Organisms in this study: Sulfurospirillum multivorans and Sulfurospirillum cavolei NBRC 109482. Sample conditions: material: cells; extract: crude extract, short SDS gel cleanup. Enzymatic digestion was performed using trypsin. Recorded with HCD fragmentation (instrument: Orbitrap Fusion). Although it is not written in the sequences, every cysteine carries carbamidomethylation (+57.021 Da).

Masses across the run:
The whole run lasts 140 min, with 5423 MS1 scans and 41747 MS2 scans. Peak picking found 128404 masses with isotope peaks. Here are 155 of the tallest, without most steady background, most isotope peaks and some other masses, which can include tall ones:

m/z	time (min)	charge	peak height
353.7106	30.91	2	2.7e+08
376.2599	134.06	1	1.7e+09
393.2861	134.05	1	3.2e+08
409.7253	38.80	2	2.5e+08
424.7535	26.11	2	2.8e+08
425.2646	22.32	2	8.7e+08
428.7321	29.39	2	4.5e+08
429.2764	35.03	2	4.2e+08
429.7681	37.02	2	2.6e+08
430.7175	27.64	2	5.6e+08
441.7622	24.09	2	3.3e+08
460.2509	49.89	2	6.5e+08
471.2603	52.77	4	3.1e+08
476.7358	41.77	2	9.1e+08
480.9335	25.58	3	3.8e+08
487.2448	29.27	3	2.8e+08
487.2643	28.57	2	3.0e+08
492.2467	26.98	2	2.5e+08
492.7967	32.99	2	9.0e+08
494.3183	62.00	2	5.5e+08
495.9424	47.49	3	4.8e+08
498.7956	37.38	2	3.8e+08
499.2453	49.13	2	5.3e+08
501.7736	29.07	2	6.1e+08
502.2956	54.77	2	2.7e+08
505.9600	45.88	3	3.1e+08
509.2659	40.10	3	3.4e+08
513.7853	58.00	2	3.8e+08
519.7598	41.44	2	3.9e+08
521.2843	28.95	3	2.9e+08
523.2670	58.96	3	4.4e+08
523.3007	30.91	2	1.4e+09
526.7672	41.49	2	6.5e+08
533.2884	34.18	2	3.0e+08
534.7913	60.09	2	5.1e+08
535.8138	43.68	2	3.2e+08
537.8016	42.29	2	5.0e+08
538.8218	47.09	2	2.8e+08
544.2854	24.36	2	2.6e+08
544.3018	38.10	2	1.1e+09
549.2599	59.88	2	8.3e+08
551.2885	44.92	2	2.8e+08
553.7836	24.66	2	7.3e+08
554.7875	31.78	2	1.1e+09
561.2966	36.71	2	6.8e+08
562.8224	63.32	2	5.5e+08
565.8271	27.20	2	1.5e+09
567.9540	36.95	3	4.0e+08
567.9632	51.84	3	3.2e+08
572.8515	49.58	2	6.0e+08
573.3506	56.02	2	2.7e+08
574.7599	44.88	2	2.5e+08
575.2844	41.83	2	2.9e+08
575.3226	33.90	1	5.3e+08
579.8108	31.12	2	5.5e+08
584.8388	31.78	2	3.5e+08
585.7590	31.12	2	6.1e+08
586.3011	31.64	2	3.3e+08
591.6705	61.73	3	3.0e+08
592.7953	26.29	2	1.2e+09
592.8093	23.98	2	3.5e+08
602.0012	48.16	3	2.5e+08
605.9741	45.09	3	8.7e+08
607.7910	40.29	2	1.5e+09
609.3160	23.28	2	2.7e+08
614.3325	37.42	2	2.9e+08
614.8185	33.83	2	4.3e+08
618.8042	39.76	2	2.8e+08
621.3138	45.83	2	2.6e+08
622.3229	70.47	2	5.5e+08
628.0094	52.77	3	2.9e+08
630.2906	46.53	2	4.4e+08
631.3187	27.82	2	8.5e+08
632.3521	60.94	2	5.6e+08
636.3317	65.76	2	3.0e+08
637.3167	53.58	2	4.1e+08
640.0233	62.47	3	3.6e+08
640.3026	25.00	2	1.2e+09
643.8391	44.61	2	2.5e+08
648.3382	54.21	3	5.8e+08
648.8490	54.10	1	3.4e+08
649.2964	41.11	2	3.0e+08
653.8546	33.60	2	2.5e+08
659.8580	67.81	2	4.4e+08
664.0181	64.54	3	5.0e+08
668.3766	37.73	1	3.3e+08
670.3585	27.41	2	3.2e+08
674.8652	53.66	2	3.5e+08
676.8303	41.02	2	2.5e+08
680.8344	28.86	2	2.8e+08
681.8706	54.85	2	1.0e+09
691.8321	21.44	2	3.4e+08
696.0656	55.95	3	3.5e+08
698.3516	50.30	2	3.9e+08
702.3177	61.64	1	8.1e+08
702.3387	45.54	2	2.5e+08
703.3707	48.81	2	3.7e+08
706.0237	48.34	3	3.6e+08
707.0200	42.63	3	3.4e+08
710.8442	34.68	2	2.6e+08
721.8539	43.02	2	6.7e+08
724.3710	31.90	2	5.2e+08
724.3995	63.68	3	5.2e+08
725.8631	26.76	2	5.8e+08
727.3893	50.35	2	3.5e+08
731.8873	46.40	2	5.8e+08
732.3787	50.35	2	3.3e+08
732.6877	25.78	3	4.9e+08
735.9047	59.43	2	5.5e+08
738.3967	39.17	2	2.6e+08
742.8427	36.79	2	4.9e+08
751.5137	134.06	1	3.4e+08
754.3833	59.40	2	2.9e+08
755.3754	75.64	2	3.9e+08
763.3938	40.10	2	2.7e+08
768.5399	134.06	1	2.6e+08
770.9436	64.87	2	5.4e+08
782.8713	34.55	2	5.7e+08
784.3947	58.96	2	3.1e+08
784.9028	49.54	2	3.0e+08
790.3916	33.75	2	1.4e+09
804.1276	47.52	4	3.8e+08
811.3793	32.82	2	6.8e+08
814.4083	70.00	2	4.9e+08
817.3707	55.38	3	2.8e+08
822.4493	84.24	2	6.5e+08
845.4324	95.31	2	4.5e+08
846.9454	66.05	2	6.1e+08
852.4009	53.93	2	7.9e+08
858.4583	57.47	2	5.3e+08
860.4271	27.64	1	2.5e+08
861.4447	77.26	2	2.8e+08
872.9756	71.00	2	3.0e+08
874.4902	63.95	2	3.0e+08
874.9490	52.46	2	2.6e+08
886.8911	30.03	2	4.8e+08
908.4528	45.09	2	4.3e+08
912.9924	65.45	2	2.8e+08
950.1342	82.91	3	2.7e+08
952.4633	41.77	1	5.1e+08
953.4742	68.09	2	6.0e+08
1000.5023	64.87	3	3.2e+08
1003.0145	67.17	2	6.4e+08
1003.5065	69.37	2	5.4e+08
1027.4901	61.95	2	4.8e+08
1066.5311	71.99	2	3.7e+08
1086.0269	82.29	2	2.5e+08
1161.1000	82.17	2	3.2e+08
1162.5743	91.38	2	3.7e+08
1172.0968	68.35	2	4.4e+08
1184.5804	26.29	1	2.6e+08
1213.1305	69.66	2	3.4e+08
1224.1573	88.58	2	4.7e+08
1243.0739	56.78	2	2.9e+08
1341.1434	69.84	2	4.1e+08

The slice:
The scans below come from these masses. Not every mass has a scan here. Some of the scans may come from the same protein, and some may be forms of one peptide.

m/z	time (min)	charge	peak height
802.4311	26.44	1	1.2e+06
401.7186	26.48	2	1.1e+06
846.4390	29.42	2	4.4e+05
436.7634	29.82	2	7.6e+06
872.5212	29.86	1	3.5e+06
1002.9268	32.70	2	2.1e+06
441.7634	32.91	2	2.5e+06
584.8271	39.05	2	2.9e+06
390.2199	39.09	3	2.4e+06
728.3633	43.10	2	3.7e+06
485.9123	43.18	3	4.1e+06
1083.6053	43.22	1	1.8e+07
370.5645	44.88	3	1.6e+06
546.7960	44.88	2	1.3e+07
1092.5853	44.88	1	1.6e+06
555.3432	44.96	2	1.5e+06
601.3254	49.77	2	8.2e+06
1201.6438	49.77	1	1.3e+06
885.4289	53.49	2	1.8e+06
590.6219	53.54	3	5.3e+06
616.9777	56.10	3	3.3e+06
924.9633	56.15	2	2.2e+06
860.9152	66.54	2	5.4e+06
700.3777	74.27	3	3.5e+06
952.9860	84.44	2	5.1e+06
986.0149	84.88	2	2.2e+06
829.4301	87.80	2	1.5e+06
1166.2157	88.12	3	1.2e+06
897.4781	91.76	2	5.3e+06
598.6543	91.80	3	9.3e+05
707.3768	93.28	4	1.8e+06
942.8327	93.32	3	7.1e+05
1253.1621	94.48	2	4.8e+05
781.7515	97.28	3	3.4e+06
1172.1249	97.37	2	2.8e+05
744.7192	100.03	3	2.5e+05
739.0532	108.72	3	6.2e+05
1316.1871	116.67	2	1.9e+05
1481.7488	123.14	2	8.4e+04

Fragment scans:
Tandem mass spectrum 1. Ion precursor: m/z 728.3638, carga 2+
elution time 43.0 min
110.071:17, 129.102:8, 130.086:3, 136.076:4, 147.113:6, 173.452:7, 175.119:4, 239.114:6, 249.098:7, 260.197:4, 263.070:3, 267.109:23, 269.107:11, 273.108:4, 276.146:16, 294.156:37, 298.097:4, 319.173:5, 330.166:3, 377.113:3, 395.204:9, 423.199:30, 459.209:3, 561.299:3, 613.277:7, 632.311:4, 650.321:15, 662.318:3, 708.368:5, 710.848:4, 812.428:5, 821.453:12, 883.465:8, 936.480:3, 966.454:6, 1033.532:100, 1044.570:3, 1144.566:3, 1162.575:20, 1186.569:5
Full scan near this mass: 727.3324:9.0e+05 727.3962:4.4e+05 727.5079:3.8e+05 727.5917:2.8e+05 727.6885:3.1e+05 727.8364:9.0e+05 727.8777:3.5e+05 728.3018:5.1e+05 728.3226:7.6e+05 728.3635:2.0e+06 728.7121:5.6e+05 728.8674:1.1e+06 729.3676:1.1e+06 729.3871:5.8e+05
Putative peptide: GVHEPDIFIESGR
Conf.: almost certain, 99%
Fragment matches: immonium H 110.07, a2+ 129.10, y1+ 175.12, HE-CO internal 239.11, HE-H2O internal 249.10, HE internal 267.11, b3-H2O+ 276.15, b3+ 294.16, y3+ 319.17, IES internal 330.17, a4+ 395.20, b4+ 423.20, y5+ 561.30, b12-H2O++ 632.31, y11++ 650.32, y6+ 708.37, y7+ 821.45, y8+ 936.48, y9+ 1033.53, y10-H2O+ 1144.57, y10+ 1162.58

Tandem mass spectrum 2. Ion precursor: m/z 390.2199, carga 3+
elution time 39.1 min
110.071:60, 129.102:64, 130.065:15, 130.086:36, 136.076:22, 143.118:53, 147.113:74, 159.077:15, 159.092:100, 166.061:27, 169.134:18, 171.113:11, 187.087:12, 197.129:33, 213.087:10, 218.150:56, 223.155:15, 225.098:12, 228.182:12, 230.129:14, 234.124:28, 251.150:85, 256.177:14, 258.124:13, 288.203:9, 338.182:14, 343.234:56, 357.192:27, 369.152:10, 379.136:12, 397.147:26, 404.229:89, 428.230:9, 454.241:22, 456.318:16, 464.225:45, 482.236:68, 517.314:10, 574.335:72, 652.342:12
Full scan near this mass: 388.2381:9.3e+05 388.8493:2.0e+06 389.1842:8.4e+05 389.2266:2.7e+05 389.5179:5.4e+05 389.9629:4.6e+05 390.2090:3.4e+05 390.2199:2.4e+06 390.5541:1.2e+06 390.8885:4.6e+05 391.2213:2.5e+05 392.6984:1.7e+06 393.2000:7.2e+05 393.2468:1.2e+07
Putative peptide: LHSSGIGIWAK
Conf.: almost certain, 99%
Fragment matches: immonium H 110.07, y1-H2O+ 129.10, y1-NH3+ 130.09, GI-CO internal 143.12, y1+ 147.11, immonium W 159.09, GI internal 171.11, y2+ 218.15, a2+ 223.16, HS internal 225.10, WA-CO internal 230.13, b2+ 251.15, WA internal 258.12, b3+ 338.18, GIW internal 357.19, HSSG internal 369.15, y3+ 404.23, GIWA internal 428.23, a5+ 454.24, b5-H2O+ 464.23, b5+ 482.24, y4+ 517.31, y5+ 574.34, b7+ 652.34

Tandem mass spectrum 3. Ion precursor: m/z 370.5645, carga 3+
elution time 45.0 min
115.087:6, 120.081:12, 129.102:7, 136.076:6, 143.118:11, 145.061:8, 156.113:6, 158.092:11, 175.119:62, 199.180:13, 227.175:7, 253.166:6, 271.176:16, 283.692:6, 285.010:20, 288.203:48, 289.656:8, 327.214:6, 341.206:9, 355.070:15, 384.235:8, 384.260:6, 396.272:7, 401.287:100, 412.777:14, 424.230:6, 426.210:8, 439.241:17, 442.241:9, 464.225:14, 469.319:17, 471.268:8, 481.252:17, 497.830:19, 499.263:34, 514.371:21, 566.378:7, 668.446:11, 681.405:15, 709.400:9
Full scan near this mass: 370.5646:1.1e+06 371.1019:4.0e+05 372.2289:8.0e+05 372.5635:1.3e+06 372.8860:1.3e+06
Putative peptide: DGIRGPILLR
Conf.: almost certain, 99%
Fragment matches: a2+ 145.06, y1-NH3+ 158.09, y1+ 175.12, IL-CO internal 199.18, IL internal 227.18, y2-NH3+ 271.18, y2+ 288.20, b6-H2O++ 289.66, GIR internal 327.21, GIRG internal 384.24, y3-NH3+ 384.26, y3+ 401.29, y7++ 412.78, b4-H2O+ 424.23, b4+ 442.24, y8++ 469.32, a5+ 471.27, b5-H2O+ 481.25, y9++ 497.83, b5+ 499.26, y4+ 514.37, y6+ 668.45, a7+ 681.41, b7+ 709.40

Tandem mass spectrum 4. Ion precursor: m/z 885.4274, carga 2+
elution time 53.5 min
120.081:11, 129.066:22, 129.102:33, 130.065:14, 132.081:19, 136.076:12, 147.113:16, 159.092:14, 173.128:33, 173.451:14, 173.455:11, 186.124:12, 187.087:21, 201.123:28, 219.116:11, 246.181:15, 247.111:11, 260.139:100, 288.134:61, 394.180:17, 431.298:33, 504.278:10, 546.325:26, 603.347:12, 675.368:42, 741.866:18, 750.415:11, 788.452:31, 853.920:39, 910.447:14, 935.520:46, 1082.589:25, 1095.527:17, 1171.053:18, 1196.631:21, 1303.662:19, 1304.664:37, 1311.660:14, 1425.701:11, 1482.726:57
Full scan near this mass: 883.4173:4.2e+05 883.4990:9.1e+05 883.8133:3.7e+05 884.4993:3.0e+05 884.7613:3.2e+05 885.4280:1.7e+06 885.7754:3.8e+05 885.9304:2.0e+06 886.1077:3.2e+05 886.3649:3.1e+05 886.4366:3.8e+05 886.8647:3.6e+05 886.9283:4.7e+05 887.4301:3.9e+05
Putative peptide: TWGNDNFFIEDGKVK
Conf.: almost certain, 99%
Fragment matches: immonium F 120.08, y1-H2O+ 129.10, y1+ 147.11, immonium W 159.09, GK internal 186.12, y2+ 246.18, a2+ 260.14, b2+ 288.13, y4+ 431.30, y5+ 546.33, y6+ 675.37, y13++ 741.87, y7+ 788.45, y8+ 935.52, y9+ 1082.59, y10+ 1196.63, y11+ 1311.66, y12+ 1425.70, y13+ 1482.73

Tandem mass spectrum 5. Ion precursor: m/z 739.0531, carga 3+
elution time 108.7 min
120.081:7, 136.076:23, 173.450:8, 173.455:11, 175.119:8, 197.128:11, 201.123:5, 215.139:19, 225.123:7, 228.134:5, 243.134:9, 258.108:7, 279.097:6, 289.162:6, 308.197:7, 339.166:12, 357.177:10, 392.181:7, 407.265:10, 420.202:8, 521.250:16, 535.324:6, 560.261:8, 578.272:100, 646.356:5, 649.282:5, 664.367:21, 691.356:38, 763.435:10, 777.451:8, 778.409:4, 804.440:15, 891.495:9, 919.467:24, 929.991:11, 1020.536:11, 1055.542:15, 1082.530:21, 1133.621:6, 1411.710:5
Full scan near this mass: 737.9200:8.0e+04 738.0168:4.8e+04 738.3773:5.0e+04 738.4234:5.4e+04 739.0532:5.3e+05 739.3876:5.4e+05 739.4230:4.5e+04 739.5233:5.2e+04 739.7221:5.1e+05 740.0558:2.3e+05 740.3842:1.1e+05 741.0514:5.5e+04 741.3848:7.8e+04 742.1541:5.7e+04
Putative peptide: EINPPLVQELYDLLGTMNR
Conf.: almost certain, 99%
Fragment matches: immonium Y 136.08, y1+ 175.12, a2+ 215.14, b2-H2O+ 225.12, IN internal 228.13, b2+ 243.13, QE internal 258.11, YD internal 279.10, y2+ 289.16, PPL internal 308.20, b3-H2O+ 339.17, b3+ 357.18, LYD internal 392.18, PPLV internal 407.27, y3+ 420.20, y4+ 521.25, PPLVQ internal 535.32, y5-H2O+ 560.26, y5+ 578.27, b6-H2O+ 646.36, b6+ 664.37, y6+ 691.36, b7+ 763.44, y7+ 804.44, b8+ 891.50, y8+ 919.47, y16++ 929.99, b9+ 1020.54, y9+ 1082.53, b10+ 1133.62, b12+ 1411.71

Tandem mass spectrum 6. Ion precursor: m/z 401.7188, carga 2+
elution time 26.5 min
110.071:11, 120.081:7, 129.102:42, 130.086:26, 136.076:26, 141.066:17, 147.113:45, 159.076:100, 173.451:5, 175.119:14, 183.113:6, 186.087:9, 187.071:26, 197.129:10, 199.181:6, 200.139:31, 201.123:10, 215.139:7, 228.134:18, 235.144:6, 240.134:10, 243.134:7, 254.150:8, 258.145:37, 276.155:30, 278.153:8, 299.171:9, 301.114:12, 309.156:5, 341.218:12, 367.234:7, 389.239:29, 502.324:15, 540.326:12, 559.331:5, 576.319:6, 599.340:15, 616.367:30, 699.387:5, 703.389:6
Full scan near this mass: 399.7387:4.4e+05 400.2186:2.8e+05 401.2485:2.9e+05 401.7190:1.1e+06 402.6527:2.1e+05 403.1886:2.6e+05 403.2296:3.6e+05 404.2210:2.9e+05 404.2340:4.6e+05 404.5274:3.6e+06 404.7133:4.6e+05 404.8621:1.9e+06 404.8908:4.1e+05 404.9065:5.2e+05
Putative peptide: DANLLEK
Conf.: almost certain, 99%
Fragment matches: y1-H2O+ 129.10, y1-NH3+ 130.09, y1+ 147.11, a2+ 159.08, AN internal 186.09, b2+ 187.07, NL-CO internal 200.14, LE-CO internal 215.14, NL internal 228.13, LE internal 243.13, y2-H2O+ 258.15, y2+ 276.16, ANL internal 299.17, b3+ 301.11, NLL internal 341.22, y3+ 389.24, y4+ 502.32, y5-NH3+ 599.34, y5+ 616.37

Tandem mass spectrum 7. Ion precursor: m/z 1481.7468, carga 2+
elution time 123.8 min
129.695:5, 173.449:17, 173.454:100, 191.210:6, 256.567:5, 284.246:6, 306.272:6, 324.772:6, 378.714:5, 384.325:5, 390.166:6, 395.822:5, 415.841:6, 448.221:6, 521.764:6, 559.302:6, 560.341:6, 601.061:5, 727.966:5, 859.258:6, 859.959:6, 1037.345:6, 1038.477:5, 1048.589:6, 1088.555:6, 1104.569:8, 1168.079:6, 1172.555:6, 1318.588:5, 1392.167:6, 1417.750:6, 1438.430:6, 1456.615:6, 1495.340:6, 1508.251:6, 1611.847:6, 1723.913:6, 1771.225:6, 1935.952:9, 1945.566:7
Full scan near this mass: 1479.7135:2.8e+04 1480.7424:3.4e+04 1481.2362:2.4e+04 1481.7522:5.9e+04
Putative peptide: none found

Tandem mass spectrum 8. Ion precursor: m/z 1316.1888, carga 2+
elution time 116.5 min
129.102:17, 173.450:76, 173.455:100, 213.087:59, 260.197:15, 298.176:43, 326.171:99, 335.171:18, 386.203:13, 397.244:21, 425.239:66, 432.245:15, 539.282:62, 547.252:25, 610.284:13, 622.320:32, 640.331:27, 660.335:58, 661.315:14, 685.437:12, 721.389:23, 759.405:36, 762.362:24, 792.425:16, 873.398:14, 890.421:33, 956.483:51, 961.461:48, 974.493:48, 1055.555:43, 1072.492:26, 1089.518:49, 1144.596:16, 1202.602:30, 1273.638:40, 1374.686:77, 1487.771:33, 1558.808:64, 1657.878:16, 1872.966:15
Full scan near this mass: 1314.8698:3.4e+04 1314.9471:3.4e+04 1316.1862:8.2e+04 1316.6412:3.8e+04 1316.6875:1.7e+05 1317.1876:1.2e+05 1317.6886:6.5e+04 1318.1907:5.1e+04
Putative peptide: unidentified

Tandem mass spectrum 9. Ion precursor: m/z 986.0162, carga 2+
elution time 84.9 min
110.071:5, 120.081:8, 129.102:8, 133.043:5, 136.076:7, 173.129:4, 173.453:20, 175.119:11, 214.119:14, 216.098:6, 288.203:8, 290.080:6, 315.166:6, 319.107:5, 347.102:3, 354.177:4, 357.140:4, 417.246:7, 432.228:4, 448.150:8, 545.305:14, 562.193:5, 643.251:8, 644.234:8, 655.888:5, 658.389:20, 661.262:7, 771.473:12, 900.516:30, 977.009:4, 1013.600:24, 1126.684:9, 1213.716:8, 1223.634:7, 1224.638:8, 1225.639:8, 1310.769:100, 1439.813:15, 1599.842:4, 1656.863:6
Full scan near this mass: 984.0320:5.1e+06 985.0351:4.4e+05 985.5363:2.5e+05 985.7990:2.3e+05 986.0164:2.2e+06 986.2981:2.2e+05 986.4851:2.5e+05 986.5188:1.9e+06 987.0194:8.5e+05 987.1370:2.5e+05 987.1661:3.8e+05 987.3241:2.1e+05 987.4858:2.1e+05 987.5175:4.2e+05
Putative peptide: VNTGCEPSLIEIIQEIR
Conf.: almost certain, 99%
Fragment matches: immonium C(cam) 133.04, y1+ 175.12, b2+ 214.12, NT internal 216.10, y2+ 288.20, CE internal 290.08, b3+ 315.17, TGC internal 319.11, GCE internal 347.10, b4-H2O+ 354.18, y3+ 417.25, TGCE internal 448.15, y4+ 545.31, b6-H2O+ 643.25, b6-NH3+ 644.23, y11++ 655.89, y5+ 658.39, b6+ 661.26, y6+ 771.47, y7+ 900.52, prec-H2O++ 977.01, y8+ 1013.60, y9+ 1126.68, y10+ 1213.72, y11+ 1310.77, y12+ 1439.81, y13+ 1599.84, y14+ 1656.86

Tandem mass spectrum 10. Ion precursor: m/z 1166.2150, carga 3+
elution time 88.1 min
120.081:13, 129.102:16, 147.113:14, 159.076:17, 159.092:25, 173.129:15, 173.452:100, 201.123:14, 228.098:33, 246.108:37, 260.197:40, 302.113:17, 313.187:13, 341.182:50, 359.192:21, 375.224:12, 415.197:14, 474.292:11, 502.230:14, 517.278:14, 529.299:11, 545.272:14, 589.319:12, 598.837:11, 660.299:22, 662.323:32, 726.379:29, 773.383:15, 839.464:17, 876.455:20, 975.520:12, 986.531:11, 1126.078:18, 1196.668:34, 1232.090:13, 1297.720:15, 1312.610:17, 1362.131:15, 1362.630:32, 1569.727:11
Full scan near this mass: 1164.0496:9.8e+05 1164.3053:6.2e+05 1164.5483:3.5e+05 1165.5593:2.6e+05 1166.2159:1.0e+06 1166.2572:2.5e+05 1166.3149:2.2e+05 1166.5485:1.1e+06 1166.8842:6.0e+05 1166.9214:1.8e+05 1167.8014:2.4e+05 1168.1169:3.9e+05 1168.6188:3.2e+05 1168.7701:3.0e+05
Putative peptide: SASLWDITCDSDGEIGFNTETPLFLHDVDIK isolated at M+1
Conf.: highly likely, 85%
Other candidates: SASLWDITCDSDGEIGFN[Deamidated]TETPLFLHDVDIK (less likely, 15%)
Fragment matches (top candidate): immonium F 120.08, y1-H2O+ 129.10, y1+ 147.11, b2+ 159.08, immonium W 159.09, SL-CO internal 173.13, SL internal 201.12, b3-H2O+ 228.10, b3+ 246.11, y2+ 260.20, WD internal 302.11, b4-H2O+ 341.18, b4+ 359.19, y3+ 375.22, LWD internal 415.20, y4+ 474.29, SLWD internal 502.23, a5+ 517.28, b5+ 545.27, y5+ 589.32, y10++ 598.84, b6+ 660.30, y6+ 726.38, b7+ 773.38, y7+ 839.46, y8+ 986.53, y10+ 1196.67, y11+ 1297.72, y24++ 1362.13, y24++ 13C 1362.63

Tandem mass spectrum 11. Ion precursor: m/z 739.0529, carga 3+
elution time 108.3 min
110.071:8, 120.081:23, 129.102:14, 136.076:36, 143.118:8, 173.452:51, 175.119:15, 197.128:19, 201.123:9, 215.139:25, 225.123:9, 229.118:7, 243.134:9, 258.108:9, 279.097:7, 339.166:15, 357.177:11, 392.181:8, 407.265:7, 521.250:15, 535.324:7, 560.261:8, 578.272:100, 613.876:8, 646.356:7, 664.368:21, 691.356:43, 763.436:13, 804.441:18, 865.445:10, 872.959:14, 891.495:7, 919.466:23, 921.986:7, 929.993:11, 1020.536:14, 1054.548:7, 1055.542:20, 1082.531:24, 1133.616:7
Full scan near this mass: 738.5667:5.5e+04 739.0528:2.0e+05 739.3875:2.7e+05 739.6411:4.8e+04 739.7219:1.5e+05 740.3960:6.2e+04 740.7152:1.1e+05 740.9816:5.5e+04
Same precursor as scan 5 and at about the same time. Recurring here: scan 5's y1+, y4+, y5+, y6+, y7+, y8+, y9+ and y16++.
Putative peptide: EINPPLVQELYDLLGTMNR
Conf.: almost certain, 99%
Fragment matches: immonium Y 136.08, y1+ 175.12, DL-CO internal 201.12, a2+ 215.14, b2-H2O+ 225.12, DL internal 229.12, b2+ 243.13, QE internal 258.11, YD internal 279.10, b3-H2O+ 339.17, b3+ 357.18, LYD internal 392.18, PPLV internal 407.27, y4+ 521.25, PPLVQ internal 535.32, y5-H2O+ 560.26, y5+ 578.27, b6-H2O+ 646.36, b6+ 664.37, y6+ 691.36, b7+ 763.44, y7+ 804.44, y15-NH3++ 872.96, b8+ 891.50, y8+ 919.47, y16++ 929.99, b9+ 1020.54, y9+ 1082.53, b10+ 1133.62

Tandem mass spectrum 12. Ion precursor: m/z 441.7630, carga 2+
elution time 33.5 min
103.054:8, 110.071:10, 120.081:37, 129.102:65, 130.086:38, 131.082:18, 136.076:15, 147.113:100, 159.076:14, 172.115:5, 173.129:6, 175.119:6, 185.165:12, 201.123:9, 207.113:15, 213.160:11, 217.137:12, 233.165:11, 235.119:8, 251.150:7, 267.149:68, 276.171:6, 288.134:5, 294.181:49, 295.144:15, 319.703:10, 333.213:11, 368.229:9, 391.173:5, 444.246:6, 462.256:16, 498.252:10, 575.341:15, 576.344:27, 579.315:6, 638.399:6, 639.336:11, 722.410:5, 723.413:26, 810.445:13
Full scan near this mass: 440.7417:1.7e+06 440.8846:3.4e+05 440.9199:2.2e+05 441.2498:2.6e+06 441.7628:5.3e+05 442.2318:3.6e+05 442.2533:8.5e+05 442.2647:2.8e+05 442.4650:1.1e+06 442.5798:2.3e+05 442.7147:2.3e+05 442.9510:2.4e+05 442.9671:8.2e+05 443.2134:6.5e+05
Putative peptide: FPHLIQK
Conf.: highly likely, 95%
Fragment matches: immonium H 110.07, immonium F 120.08, y1-H2O+ 129.10, y1-NH3+ 130.09, y1+ 147.11, a2+ 217.14, y5++ 319.70, y6++ 368.23, y5+ 638.40

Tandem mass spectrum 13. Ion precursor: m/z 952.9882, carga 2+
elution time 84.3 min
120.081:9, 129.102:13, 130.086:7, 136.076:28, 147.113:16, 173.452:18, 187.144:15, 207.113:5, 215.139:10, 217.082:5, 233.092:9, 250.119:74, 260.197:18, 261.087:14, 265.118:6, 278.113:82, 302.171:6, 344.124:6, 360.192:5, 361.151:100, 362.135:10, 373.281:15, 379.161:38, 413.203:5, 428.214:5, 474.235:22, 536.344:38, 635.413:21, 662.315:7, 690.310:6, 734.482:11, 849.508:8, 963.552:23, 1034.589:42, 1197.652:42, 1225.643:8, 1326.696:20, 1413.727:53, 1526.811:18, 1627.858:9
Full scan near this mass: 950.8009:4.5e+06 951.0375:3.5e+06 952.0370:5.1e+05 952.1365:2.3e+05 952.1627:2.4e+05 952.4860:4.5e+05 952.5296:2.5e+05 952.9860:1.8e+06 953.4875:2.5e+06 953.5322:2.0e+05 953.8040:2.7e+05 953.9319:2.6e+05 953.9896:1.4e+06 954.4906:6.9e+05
Putative peptide: NYTLSEYANDVVYLLK
Conf.: almost certain, 99%
Fragment matches: y1-H2O+ 129.10, y1-NH3+ 130.09, immonium Y 136.08, y1+ 147.11, TL-CO internal 187.14, TL internal 215.14, SE internal 217.08, a2+ 250.12, y2+ 260.20, b2-NH3+ 261.09, YT internal 265.12, b2+ 278.11, TLS internal 302.17, b3-H2O+ 361.15, b3-NH3+ 362.14, y3+ 373.28, b3+ 379.16, NDVV internal 428.21, b4-H2O+ 474.24, y4+ 536.34, y5+ 635.41, b6-H2O+ 690.31, y6+ 734.48, y7+ 849.51, y8+ 963.55, y9+ 1034.59, y10+ 1197.65, y11+ 1326.70, y12+ 1413.73, y13+ 1526.81, y14+ 1627.86

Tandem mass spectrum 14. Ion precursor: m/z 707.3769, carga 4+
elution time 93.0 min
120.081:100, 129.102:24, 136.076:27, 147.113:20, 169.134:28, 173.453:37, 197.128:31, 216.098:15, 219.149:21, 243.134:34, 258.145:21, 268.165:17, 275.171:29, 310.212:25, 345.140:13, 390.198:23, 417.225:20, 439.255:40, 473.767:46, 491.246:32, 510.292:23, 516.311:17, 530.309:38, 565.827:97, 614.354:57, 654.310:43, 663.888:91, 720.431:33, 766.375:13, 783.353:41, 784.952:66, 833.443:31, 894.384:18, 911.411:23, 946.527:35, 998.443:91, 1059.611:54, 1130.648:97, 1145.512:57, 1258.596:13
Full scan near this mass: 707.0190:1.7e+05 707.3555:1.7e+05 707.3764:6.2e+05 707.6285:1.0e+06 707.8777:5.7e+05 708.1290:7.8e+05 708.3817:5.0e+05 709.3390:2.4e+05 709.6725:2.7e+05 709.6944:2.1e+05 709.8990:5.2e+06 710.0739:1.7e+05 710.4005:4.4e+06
Putative peptide: FVAAHHAVLIAPVLELFSQEYTDQK
Conf.: almost certain, 99%
Fragment matches: immonium F 120.08, y1-H2O+ 129.10, immonium Y 136.08, y1+ 147.11, PV-CO internal 169.13, PV internal 197.13, SQ internal 216.10, a2+ 219.15, LE internal 243.13, y2-NH3+ 258.15, APV internal 268.17, y2+ 275.17, PVL internal 310.21, SQE internal 345.14, y3+ 390.20, b8++ 417.23, PVLE internal 439.26, b9++ 473.77, y4+ 491.25, b10++ 530.31, b11++ 565.83, b12++ 614.35, y5+ 654.31, b13++ 663.89, b14++ 720.43, y6+ 783.35, b15++ 784.95, b8+ 833.44, y7-NH3+ 894.38, y7+ 911.41, b9+ 946.53, y8+ 998.44, b10+ 1059.61, b11+ 1130.65, y9+ 1145.51, y10+ 1258.60

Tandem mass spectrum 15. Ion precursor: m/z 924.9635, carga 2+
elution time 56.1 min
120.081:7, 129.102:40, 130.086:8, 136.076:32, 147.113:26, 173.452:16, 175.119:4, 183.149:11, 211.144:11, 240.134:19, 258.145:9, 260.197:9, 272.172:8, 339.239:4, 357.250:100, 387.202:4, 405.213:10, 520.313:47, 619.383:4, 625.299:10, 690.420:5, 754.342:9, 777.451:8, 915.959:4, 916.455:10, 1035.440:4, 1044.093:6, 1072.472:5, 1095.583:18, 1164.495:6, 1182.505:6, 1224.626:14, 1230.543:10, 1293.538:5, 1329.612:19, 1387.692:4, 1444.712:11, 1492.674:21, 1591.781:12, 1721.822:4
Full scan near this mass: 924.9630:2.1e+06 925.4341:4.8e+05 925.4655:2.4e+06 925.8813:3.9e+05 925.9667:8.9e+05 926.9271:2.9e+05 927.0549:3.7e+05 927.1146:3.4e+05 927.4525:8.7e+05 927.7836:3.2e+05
Putative peptide: KEFGYEGNFSAVYPLK
Conf.: almost certain, 99%
Fragment matches: immonium F 120.08, y1-H2O+ 129.10, y1-NH3+ 130.09, immonium Y 136.08, y1+ 147.11, PL-CO internal 183.15, PL internal 211.14, b2-H2O+ 240.13, b2+ 258.15, y2+ 260.20, y3-H2O+ 339.24, y3+ 357.25, b3-H2O+ 387.20, b3+ 405.21, y4+ 520.31, y5+ 619.38, b5+ 625.30, y6+ 690.42, b6+ 754.34, y7+ 777.45, prec-H2O++ 915.96, prec-NH3++ 916.46, b9+ 1072.47, y10+ 1095.58, y11+ 1224.63, b11+ 1230.54, b12+ 1329.61, y12+ 1387.69, y13+ 1444.71, b13+ 1492.67, y14+ 1591.78

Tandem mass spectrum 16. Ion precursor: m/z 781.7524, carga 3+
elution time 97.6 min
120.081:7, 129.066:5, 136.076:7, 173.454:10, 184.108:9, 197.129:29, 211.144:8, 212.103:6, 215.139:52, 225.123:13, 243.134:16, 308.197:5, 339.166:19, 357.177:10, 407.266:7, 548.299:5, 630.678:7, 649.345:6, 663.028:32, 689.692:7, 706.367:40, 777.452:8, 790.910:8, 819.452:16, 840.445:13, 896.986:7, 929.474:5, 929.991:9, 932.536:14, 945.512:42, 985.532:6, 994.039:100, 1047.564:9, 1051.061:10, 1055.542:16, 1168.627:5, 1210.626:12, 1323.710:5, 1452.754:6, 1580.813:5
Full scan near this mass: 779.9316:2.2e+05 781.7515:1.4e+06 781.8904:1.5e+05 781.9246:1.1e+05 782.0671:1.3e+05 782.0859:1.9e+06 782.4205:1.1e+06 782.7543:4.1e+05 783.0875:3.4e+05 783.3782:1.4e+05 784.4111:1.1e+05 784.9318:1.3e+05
Against scan 5, this peptide measures about 128.10 Da heavier. Recurring here: that scan's b2+ and b3+. Shifted by that mass: that scan's y3+ to 548.30 (y4+ here), y4+ to 649.35 (y5+ here), y5+ to 706.37 (y6+ here), y6+ to 819.45 (y7+ here), y7+ to 932.54 (y8+ here).
Putative peptide: EINPPLVQELYDLLGTMNRK
Conf.: almost certain, 99%
Fragment matches: immonium Y 136.08, NP-CO internal 184.11, PL internal 211.14, NP internal 212.10, a2+ 215.14, b2-H2O+ 225.12, b2+ 243.13, PPL internal 308.20, b3-H2O+ 339.17, b3+ 357.18, PPLV internal 407.27, y4+ 548.30, y5+ 649.35, y17+++ 663.03, y6+ 706.37, y13++ 790.91, y7+ 819.45, y14++ 840.45, y15++ 896.99, y8+ 932.54, y16++ 945.51, y17-NH3++ 985.53, y17++ 994.04, y9+ 1047.56, y18++ 1051.06, y10+ 1210.63, y11+ 1323.71, y12+ 1452.75, y13+ 1580.81

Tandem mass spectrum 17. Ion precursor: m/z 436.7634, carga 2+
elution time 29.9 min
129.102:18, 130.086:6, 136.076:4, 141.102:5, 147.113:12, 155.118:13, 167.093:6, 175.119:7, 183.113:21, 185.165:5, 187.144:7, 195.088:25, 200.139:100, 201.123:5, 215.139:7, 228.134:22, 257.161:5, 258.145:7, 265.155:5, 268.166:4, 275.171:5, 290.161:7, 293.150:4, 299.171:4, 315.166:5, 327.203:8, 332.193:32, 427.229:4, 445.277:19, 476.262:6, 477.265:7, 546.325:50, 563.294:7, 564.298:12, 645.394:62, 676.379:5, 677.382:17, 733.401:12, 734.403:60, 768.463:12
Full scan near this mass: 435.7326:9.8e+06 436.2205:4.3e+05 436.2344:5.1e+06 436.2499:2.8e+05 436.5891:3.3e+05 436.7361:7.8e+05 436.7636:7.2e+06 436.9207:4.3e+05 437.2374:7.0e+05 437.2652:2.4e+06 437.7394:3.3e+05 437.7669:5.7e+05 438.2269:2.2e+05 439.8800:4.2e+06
Putative peptide: NLVTLGQK
Conf.: almost certain, 99%
Fragment matches: y1-H2O+ 129.10, y1-NH3+ 130.09, y1+ 147.11, VT-H2O internal 183.11, TL-CO internal 187.14, a2+ 200.14, VT internal 201.12, TL internal 215.14, b2+ 228.13, y2-H2O+ 257.16, y2-NH3+ 258.15, y5-NH3++ 265.16, y2+ 275.17, LGQ internal 299.17, y3-NH3+ 315.17, b3+ 327.20, y3+ 332.19, y4+ 445.28, y5+ 546.33, y6+ 645.39
Probable second peptide in the scan: HGLSPFGR (2+, m/z 435.73): y1+ 175.12, b2+ 195.09, y4+ 476.26, y5+ 563.29, y6+ 676.38, y7+ 733.40

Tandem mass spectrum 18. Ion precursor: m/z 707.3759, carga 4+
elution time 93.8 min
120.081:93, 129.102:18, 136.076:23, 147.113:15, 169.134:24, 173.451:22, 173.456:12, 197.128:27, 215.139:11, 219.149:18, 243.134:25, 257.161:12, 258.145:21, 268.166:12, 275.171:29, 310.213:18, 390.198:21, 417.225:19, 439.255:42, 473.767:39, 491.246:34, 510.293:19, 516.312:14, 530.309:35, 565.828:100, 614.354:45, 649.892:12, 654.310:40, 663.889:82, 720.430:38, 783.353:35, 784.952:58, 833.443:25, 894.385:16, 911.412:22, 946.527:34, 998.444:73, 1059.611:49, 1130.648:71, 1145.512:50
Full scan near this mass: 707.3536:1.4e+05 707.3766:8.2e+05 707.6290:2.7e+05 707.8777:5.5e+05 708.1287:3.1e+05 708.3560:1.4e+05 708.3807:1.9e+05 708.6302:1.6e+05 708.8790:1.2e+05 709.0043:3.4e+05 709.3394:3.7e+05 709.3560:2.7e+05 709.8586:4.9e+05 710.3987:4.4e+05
The same precursor as scan 14. The peaks in common include that scan's y2+, y3+, y4+, y5+, y6+, y7+, y8+ and y9+.
Putative peptide: FVAAHHAVLIAPVLELFSQEYTDQK
Conf.: almost certain, 99%
Fragment matches: immonium F 120.08, y1-H2O+ 129.10, immonium Y 136.08, y1+ 147.11, PV-CO internal 169.13, PV internal 197.13, LE-CO internal 215.14, a2+ 219.15, LE internal 243.13, y2-H2O+ 257.16, y2-NH3+ 258.15, APV internal 268.17, y2+ 275.17, PVL internal 310.21, y3+ 390.20, b8++ 417.23, PVLE internal 439.26, b9++ 473.77, y4+ 491.25, b10++ 530.31, b11++ 565.83, b12++ 614.35, y5+ 654.31, b13++ 663.89, b14++ 720.43, y6+ 783.35, b15++ 784.95, b8+ 833.44, y7-NH3+ 894.39, y7+ 911.41, b9+ 946.53, y8+ 998.44, b10+ 1059.61, b11+ 1130.65, y9+ 1145.51

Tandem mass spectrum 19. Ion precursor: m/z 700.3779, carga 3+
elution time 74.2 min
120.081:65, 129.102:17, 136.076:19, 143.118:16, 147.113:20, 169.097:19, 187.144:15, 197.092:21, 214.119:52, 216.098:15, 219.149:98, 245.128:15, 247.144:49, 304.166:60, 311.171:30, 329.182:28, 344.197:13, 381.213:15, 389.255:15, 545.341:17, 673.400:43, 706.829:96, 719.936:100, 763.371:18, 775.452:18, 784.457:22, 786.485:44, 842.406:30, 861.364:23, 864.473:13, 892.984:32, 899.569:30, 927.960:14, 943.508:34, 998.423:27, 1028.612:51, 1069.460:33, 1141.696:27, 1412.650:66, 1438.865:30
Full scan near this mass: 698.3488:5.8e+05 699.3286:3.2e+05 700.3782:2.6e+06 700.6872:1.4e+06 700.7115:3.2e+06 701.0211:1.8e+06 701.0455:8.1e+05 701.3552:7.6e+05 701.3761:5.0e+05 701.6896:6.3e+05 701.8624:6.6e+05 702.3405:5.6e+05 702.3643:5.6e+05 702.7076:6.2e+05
Compared with scan 9, the neutral mass is about 128.09 Da heavier. Shared peaks include that scan's b2+. Shifted by that mass: scan 9's y3+ to 545.34 (y4+ here), y4+ to 673.40 (y5+ here), y5+ to 786.49 (y6+ here), y6+ to 899.57 (y7+ here), y7+ to 1028.61 (y8+ here).
Putative peptide: VNTGCEPSLIEIIQEIRK
Conf.: almost certain, 99%
Fragment matches: y1-H2O+ 129.10, y1+ 147.11, b2-NH3+ 197.09, b2+ 214.12, NT internal 216.10, y4+ 545.34, y5+ 673.40, y12++ 719.94, y13-H2O++ 775.45, y13++ 784.46, y6+ 786.49, y14++ 864.47, y15++ 892.98, y7+ 899.57, y16++ 943.51, y8+ 1028.61, y9+ 1141.70, y12+ 1438.87
Probable second peptide in the scan: VFGISALPFVAHSYDDAYK (3+, m/z 700.69): b2+ 247.14, b3+ 304.17, y3+ 381.21, y7+ 861.36, y8+ 998.42, y9+ 1069.46, y12+ 1412.65

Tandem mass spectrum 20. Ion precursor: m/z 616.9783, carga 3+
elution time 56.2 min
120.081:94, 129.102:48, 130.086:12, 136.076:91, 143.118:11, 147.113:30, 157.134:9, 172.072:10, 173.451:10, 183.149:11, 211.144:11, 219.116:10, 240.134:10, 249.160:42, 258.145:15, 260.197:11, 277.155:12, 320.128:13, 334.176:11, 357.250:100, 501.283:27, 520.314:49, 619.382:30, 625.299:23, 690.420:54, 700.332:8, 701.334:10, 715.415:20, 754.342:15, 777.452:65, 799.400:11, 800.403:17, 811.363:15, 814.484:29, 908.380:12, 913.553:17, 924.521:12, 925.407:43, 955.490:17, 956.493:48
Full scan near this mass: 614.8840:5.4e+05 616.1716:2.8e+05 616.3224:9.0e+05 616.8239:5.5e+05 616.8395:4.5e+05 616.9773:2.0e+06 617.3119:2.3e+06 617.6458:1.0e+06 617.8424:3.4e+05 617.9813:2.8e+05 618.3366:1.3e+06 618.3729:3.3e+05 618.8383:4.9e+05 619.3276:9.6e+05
The same neutral mass as scan 15, at another charge and at about the same time. The peaks in common include scan 15's b6+, y1+, y2+, y3+, y4+, y5+, y6+ and y7+.
Putative peptide: KEFGYEGNFSAVYPLK
Conf.: almost certain, 99%
Fragment matches: immonium F 120.08, y1-H2O+ 129.10, y1-NH3+ 130.09, immonium Y 136.08, y1+ 147.11, GN internal 172.07, PL-CO internal 183.15, PL internal 211.14, b2-H2O+ 240.13, b2+ 258.15, y2+ 260.20, y3+ 357.25, y4+ 520.31, y5+ 619.38, b5+ 625.30, y6+ 690.42, b6+ 754.34, y7+ 777.45, b7+ 811.36, b8-NH3+ 908.38, y8+ 924.52, b8+ 925.41
Probable second peptide in the scan: YLGVVFQDYK (2+, m/z 616.32): b2+ 277.16, b3+ 334.18, y5+ 700.33, y6+ 799.40, y8+ 955.49

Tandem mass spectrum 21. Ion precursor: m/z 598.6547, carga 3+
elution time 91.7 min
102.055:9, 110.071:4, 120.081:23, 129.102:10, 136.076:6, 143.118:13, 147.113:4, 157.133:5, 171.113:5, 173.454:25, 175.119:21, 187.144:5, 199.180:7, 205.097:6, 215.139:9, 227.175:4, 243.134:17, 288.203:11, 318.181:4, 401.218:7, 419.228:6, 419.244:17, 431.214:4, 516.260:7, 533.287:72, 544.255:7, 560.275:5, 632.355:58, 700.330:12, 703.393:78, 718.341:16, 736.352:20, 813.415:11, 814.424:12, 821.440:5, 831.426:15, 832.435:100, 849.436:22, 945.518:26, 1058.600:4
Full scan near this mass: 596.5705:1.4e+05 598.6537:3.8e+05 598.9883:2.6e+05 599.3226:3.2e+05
Putative peptide: FGLTSTELLEAVNMLR
Conf.: almost certain, 99%
Fragment matches: immonium E 102.06, immonium F 120.08, GL-CO internal 143.12, GL internal 171.11, y1+ 175.12, LT-CO internal 187.14, LL-CO internal 199.18, b2+ 205.10, LT internal 215.14, LL internal 227.18, EL internal 243.13, y2+ 288.20, b3+ 318.18, b4-H2O+ 401.22, b4+ 419.23, y3+ 419.24, STEL internal 431.21, y4-NH3+ 516.26, y4+ 533.29, y5+ 632.36, y6+ 703.39, b7-H2O+ 718.34, b7+ 736.35, y7-H2O+ 814.42, a8+ 821.44, b8-H2O+ 831.43, y7+ 832.44, b8+ 849.44, y8+ 945.52, y9+ 1058.60

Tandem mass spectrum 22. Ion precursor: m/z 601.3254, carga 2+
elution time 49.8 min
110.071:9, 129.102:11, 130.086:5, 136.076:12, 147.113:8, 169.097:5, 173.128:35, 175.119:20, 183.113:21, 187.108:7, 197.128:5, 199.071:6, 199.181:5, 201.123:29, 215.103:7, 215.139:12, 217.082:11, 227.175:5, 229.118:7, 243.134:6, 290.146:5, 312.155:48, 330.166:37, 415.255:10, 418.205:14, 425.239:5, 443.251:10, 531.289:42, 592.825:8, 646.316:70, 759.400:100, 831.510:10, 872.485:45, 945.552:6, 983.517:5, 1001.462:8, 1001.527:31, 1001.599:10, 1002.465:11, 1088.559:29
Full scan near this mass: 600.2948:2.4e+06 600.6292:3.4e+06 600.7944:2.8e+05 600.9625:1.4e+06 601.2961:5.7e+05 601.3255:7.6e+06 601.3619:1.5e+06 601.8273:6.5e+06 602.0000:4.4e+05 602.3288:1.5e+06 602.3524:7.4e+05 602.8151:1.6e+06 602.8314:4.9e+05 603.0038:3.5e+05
Putative peptide: LSEILDIQDR
Conf.: almost certain, 99%
Fragment matches: a2+ 173.13, y1+ 175.12, b2-H2O+ 183.11, SE-H2O internal 199.07, IL-CO internal 199.18, b2+ 201.12, EI-CO internal 215.14, SE internal 217.08, IL internal 227.18, LD internal 229.12, EI internal 243.13, y2+ 290.15, b3-H2O+ 312.16, b3+ 330.17, a4+ 415.26, y3+ 418.21, b4-H2O+ 425.24, b4+ 443.25, y4+ 531.29, y5+ 646.32, y6+ 759.40, y7+ 872.49, y8-H2O+ 983.52, y8+ 1001.53, y9+ 1088.56

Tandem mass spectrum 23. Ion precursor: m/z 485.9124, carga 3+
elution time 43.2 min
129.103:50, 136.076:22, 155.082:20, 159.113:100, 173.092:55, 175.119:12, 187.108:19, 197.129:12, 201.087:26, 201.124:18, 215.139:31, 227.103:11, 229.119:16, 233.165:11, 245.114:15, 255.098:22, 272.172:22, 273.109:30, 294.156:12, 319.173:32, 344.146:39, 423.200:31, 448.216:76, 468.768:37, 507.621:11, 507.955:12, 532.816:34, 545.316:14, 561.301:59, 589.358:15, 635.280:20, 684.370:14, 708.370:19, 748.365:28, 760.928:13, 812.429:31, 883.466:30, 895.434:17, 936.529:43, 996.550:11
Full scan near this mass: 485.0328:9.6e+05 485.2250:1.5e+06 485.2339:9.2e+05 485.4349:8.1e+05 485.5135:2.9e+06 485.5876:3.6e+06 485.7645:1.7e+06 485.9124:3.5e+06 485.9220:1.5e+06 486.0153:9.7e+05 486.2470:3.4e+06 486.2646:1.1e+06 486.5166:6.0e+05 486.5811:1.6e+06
The same neutral mass as scan 1, in a different charge state and at about the same time. Shared peaks include scan 1's b3+, b4+, y1+, y3+, y5+ and y6+.
Putative peptide: GVHEPDIFIESGR
Conf.: almost certain, 99%
Fragment matches: a2+ 129.10, y1+ 175.12, b3+ 294.16, y3+ 319.17, b4+ 423.20, y4+ 448.22, y5+ 561.30, b6+ 635.28, y6+ 708.37, b7+ 748.37, b8+ 895.43

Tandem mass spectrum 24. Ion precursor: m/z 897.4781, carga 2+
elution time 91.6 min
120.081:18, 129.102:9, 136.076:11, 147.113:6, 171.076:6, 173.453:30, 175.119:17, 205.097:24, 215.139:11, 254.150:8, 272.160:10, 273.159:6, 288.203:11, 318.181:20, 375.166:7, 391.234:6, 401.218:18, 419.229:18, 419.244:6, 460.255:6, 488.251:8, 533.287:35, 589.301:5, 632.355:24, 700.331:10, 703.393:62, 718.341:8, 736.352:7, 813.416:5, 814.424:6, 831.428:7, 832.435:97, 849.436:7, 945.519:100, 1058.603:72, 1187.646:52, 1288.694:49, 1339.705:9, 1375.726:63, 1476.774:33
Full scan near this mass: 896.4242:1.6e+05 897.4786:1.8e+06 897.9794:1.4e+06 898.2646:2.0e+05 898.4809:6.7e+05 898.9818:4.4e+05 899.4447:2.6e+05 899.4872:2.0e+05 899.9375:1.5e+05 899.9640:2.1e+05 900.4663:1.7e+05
Same neutral mass as scan 21, at another charge and at about the same time. Shared peaks include scan 21's y2+, y3+, y4+, y5+, y6+, y7+, y8+ and y9+.
Putative peptide: FGLTSTELLEAVNMLR
Conf.: almost certain, 99%
Fragment matches: immonium F 120.08, y1+ 175.12, b2+ 205.10, LT internal 215.14, GLT-H2O internal 254.15, GLT internal 272.16, y2+ 288.20, b3+ 318.18, a4+ 391.23, b4-H2O+ 401.22, b4+ 419.23, y3+ 419.24, b5-H2O+ 488.25, y4+ 533.29, b6-H2O+ 589.30, y5+ 632.36, y6+ 703.39, b7-H2O+ 718.34, b7+ 736.35, y7-H2O+ 814.42, b8-H2O+ 831.43, y7+ 832.44, b8+ 849.44, y8+ 945.52, y9+ 1058.60, y10+ 1187.65, y11+ 1288.69, y13+ 1476.77

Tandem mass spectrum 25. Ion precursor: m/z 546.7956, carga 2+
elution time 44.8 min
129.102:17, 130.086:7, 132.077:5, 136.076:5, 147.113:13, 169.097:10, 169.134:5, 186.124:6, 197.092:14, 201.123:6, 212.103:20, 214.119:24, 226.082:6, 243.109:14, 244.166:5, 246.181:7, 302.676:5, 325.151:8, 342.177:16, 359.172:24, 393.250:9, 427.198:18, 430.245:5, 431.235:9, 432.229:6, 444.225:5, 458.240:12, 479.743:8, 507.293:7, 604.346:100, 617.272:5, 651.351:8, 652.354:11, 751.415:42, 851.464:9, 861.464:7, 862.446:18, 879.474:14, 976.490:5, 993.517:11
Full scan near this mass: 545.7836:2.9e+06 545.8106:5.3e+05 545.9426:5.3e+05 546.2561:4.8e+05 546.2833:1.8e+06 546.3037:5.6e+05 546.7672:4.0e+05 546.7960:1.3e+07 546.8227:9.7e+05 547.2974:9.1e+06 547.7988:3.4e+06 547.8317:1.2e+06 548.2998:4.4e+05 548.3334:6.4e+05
Putative peptide: VNQFPNFVK
Conf.: almost certain, 99%
Fragment matches: y1-H2O+ 129.10, y1-NH3+ 130.09, y1+ 147.11, a2+ 186.12, b2-NH3+ 197.09, PN internal 212.10, b2+ 214.12, NQ internal 243.11, y2+ 246.18, y5++ 302.68, b3-NH3+ 325.15, b3+ 342.18, FPN internal 359.17, y3+ 393.25, PNFV internal 458.24, y4+ 507.29, y5+ 604.35, y6+ 751.42, y7-NH3+ 862.45, y7+ 879.47, y8-NH3+ 976.49, y8+ 993.52

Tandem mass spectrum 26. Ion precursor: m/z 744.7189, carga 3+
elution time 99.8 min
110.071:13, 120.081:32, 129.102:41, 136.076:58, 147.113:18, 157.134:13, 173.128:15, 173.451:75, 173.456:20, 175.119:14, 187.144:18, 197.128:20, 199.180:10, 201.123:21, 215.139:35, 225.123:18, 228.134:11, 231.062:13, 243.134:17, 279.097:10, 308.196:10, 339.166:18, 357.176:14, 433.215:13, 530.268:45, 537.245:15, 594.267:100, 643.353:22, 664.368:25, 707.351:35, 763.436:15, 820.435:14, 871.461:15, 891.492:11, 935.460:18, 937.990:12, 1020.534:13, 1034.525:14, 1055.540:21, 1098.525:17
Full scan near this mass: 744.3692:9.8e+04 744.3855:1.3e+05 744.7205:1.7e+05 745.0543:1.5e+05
Putative peptide: EINPPLVQELYDLLGTM[Oxidation]NR isolated at M+1
Conf.: almost certain, 99%
Fragment matches: immonium Y 136.08, y1+ 175.12, a2+ 215.14, b2-H2O+ 225.12, IN internal 228.13, b2+ 243.13, YD internal 279.10, PPL internal 308.20, b3-H2O+ 339.17, b3+ 357.18, y5-CH4SO+ 530.27, y4+ 537.25, y5+ 594.27, y6-CH4SO+ 643.35, b6+ 664.37, y6+ 707.35, b7+ 763.44, y7+ 820.44, y8-CH4SO+ 871.46, b8+ 891.49, y8+ 935.46, y16++ 937.99, b9+ 1020.53, y9-CH4SO+ 1034.53, y9+ 1098.53

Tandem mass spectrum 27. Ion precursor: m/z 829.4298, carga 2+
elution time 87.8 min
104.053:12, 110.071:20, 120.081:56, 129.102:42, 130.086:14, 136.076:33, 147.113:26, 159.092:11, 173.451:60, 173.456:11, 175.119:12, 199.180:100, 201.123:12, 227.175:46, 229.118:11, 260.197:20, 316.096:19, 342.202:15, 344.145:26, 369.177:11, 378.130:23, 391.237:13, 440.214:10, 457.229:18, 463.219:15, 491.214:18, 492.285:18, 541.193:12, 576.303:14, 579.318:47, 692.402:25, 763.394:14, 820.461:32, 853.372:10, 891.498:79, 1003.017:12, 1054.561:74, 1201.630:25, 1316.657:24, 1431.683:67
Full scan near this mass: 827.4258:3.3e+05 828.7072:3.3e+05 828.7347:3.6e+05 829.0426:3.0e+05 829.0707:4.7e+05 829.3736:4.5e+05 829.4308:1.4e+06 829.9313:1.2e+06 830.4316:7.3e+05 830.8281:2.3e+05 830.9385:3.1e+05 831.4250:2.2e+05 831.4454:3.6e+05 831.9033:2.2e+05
Putative peptide: ILDDFYAQISTMLK
Conf.: almost certain, 99%
Fragment matches: immonium M 104.05, immonium F 120.08, y1-H2O+ 129.10, y1-NH3+ 130.09, immonium Y 136.08, y1+ 147.11, a2+ 199.18, IS internal 201.12, b2+ 227.18, LD internal 229.12, y2+ 260.20, b3+ 342.20, LDD internal 344.15, DDF internal 378.13, y3+ 391.24, b4+ 457.23, LDDF internal 491.21, y4+ 492.29, DDFY internal 541.19, y5+ 579.32, y6+ 692.40, y7+ 820.46, y8+ 891.50, y9+ 1054.56, y10+ 1201.63, y11+ 1316.66, y12+ 1431.68

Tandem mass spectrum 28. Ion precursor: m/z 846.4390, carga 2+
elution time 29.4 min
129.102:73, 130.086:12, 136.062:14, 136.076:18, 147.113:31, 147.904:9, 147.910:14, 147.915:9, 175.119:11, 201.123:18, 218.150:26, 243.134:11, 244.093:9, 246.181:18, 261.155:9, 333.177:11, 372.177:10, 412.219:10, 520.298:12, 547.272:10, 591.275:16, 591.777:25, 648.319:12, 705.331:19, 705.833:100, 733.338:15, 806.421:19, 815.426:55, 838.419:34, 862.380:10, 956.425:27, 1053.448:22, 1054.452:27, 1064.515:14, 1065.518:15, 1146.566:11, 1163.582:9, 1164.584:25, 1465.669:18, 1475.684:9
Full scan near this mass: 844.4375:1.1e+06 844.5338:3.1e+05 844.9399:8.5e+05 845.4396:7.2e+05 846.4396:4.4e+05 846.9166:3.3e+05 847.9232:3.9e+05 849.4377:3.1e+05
Putative peptide: LSQTVVNEVSDHHVK
Conf.: highly likely, 90%
Fragment matches: y1-H2O+ 129.10, y1-NH3+ 130.09, y1+ 147.11, b2+ 201.12, y2+ 246.18, b4-H2O+ 412.22, y4+ 520.30, y6-NH3+ 705.33, y9+ 1064.52, y9+ 13C 1065.52, y10+ 1163.58

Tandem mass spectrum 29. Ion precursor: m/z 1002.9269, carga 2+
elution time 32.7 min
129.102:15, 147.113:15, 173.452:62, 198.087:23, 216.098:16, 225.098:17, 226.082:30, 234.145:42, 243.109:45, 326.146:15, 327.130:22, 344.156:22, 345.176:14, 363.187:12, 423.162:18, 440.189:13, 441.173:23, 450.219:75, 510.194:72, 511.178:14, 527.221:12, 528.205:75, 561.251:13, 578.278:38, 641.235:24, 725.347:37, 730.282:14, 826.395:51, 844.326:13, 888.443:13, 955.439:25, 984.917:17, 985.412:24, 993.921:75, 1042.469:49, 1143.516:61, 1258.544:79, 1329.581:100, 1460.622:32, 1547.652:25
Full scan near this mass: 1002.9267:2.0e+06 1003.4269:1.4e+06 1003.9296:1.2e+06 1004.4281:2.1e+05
Putative peptide: QNTNSMADTSETFQSESK
Conf.: almost certain, 99%
Fragment matches: y1-H2O+ 129.10, y1+ 147.11, NT-H2O internal 198.09, NT internal 216.10, b2-H2O+ 225.10, b2-NH3+ 226.08, y2+ 234.15, b2+ 243.11, b3-H2O+ 326.15, b3-NH3+ 327.13, b3+ 344.16, y3-H2O+ 345.18, y3+ 363.19, b4-H2O+ 440.19, b4-NH3+ 441.17, y4+ 450.22, b5-H2O+ 527.22, b5-NH3+ 528.21, y5-NH3+ 561.25, y5+ 578.28, y6+ 725.35, b7-NH3+ 730.28, y7+ 826.40, b8-H2O+ 844.33, y8+ 955.44, prec-H2O++ 993.92, y9+ 1042.47, y10+ 1143.52, y11+ 1258.54, y12+ 1329.58, y13+ 1460.62, y14+ 1547.65

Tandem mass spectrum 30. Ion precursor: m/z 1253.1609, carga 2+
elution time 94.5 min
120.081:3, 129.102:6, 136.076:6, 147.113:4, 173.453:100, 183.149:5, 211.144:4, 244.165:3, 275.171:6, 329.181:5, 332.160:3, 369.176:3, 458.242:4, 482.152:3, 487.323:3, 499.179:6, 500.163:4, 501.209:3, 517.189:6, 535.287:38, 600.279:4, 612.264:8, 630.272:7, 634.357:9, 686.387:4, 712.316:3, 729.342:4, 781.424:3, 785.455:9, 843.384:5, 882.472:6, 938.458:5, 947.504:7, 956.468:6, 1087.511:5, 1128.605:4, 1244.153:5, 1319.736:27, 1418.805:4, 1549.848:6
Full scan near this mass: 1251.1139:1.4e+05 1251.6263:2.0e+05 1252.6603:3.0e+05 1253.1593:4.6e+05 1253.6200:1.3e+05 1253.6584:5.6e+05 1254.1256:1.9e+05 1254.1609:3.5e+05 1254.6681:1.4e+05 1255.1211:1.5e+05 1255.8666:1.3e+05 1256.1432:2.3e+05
Putative peptide: FTHDVENLSSSVSAISDIINLIK isolated at M+3
Conf.: about even, 55%
Fragment matches: immonium F 120.08, y1-H2O+ 129.10, y1+ 147.11, y4+ 487.32, b4+ 501.21, b5+ 600.28, b14-NH3++ 729.34

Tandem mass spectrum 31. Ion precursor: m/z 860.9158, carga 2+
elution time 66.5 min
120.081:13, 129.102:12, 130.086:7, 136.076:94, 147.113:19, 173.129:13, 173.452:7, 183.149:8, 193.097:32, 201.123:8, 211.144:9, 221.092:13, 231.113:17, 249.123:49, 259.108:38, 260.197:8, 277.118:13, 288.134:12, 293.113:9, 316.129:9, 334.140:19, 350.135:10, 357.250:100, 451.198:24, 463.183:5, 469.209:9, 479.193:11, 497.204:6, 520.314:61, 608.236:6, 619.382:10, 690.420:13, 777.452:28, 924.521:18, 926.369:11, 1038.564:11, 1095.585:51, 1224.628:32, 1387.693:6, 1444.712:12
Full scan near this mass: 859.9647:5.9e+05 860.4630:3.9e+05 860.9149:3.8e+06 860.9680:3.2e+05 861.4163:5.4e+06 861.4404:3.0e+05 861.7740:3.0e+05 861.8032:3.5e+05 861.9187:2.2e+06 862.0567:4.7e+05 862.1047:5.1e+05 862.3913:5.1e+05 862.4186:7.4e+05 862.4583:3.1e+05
Relative to scan 15, this peptide measures about 128.10 Da lighter. The peaks in common include that scan's y4+, y5+, y6+, y7+, y10+, y11+, y12+ and y13+. Moved by the same mass: scan 15's b3+ to 277.12 (b2+ here), b5+ to 497.20 (b4+ here).
Putative peptide: EFGYEGNFSAVYPLK
Conf.: almost certain, 99%
Fragment matches: immonium F 120.08, y1-H2O+ 129.10, y1-NH3+ 130.09, immonium Y 136.08, y1+ 147.11, PL-CO internal 183.15, GY-CO internal 193.10, PL internal 211.14, GY internal 221.09, a2+ 249.12, b2-H2O+ 259.11, y2+ 260.20, b2+ 277.12, YE internal 293.11, b3-H2O+ 316.13, b3+ 334.14, GYE internal 350.14, y3+ 357.25, a4+ 469.21, b4-H2O+ 479.19, b4+ 497.20, y4+ 520.31, b5-H2O+ 608.24, y5+ 619.38, y6+ 690.42, y7+ 777.45, y8+ 924.52, b8-H2O+ 926.37, y9+ 1038.56, y10+ 1095.59, y11+ 1224.63, y12+ 1387.69, y13+ 1444.71

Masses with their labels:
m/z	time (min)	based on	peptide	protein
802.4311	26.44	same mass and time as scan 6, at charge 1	DANLLEK	speA
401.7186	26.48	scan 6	DANLLEK	speA
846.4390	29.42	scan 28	LSQTVVNEVSDHHVK	Methyl-accepting chemotaxis protein (A0AA86AII6)
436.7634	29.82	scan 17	NLVTLGQK	speA
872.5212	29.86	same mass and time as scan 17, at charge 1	NLVTLGQK	speA
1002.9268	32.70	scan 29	QNTNSMADTSETFQSESK	Methyl-accepting chemotaxis protein (A0AA86AII6)
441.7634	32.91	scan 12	FPHLIQK	speA
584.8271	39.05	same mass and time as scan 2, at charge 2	LHSSGIGIWAK	speA
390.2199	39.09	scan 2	LHSSGIGIWAK	speA
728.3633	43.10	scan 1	GVHEPDIFIESGR	speA
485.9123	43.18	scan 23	GVHEPDIFIESGR	speA
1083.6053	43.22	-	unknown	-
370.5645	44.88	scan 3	DGIRGPILLR	speA
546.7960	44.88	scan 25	VNQFPNFVK	speA
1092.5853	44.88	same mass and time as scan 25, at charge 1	VNQFPNFVK	speA
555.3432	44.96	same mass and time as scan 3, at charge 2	DGIRGPILLR	speA
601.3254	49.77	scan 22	LSEILDIQDR	speA
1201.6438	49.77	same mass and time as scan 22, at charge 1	LSEILDIQDR	speA
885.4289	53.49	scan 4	TWGNDNFFIEDGKVK	speA
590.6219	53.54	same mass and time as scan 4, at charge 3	TWGNDNFFIEDGKVK	speA
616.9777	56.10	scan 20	KEFGYEGNFSAVYPLK	speA
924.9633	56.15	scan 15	KEFGYEGNFSAVYPLK	speA
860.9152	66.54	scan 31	EFGYEGNFSAVYPLK	speA
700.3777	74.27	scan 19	VNTGCEPSLIEIIQEIRK	speA
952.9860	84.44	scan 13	NYTLSEYANDVVYLLK	speA
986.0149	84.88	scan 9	VNTGCEPSLIEIIQEIR	speA
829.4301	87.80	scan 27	ILDDFYAQISTMLK	Methyl-accepting chemotaxis protein (A0AA86AII6)
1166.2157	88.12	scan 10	SASLWDITCDSDGEIGFNTETPLFLHDVDIK isolated at M+1	speA
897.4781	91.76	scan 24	FGLTSTELLEAVNMLR	speA
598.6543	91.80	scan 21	FGLTSTELLEAVNMLR	speA
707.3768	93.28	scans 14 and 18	FVAAHHAVLIAPVLELFSQEYTDQK	speA
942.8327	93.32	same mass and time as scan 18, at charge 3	FVAAHHAVLIAPVLELFSQEYTDQK	speA
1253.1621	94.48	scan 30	FTHDVENLSSSVSAISDIINLIK isolated at M+3 (uncertain)	Methyl-accepting chemotaxis protein (A0AA86AII6), if the peptide is right
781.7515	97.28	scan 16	EINPPLVQELYDLLGTMNRK	speA
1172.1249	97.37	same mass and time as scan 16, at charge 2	EINPPLVQELYDLLGTMNRK	speA
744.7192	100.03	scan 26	EINPPLVQELYDLLGTM[Oxidation]NR isolated at M+1	speA
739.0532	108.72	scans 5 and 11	EINPPLVQELYDLLGTMNR	speA
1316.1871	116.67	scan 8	unknown	-
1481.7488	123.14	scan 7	unknown	-

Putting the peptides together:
- Scans 1, 2, 3, 4, 5, 6, 9, 10, 11, 12, 13, 14, 15, 16, 17, 18, 19, 20, 21, 22, 23, 24, 25, 26 and 31: 19 peptides of Arginine decarboxylase (speA, A0AA86AM01). These scans cover residues 7-56, 70-102, 185-195, 203-225, 288-303, 310-347, 352-371, 424-433 and 473-503 of its 614 residues.
- Scans 27, 28 and 29: 3 peptides of Methyl-accepting chemotaxis protein (SMUL_0044, A0AA86AII6). These scans cover residues 197-214, 219-232 and 295-309 of its 358 residues. Scan 30 may belong here too.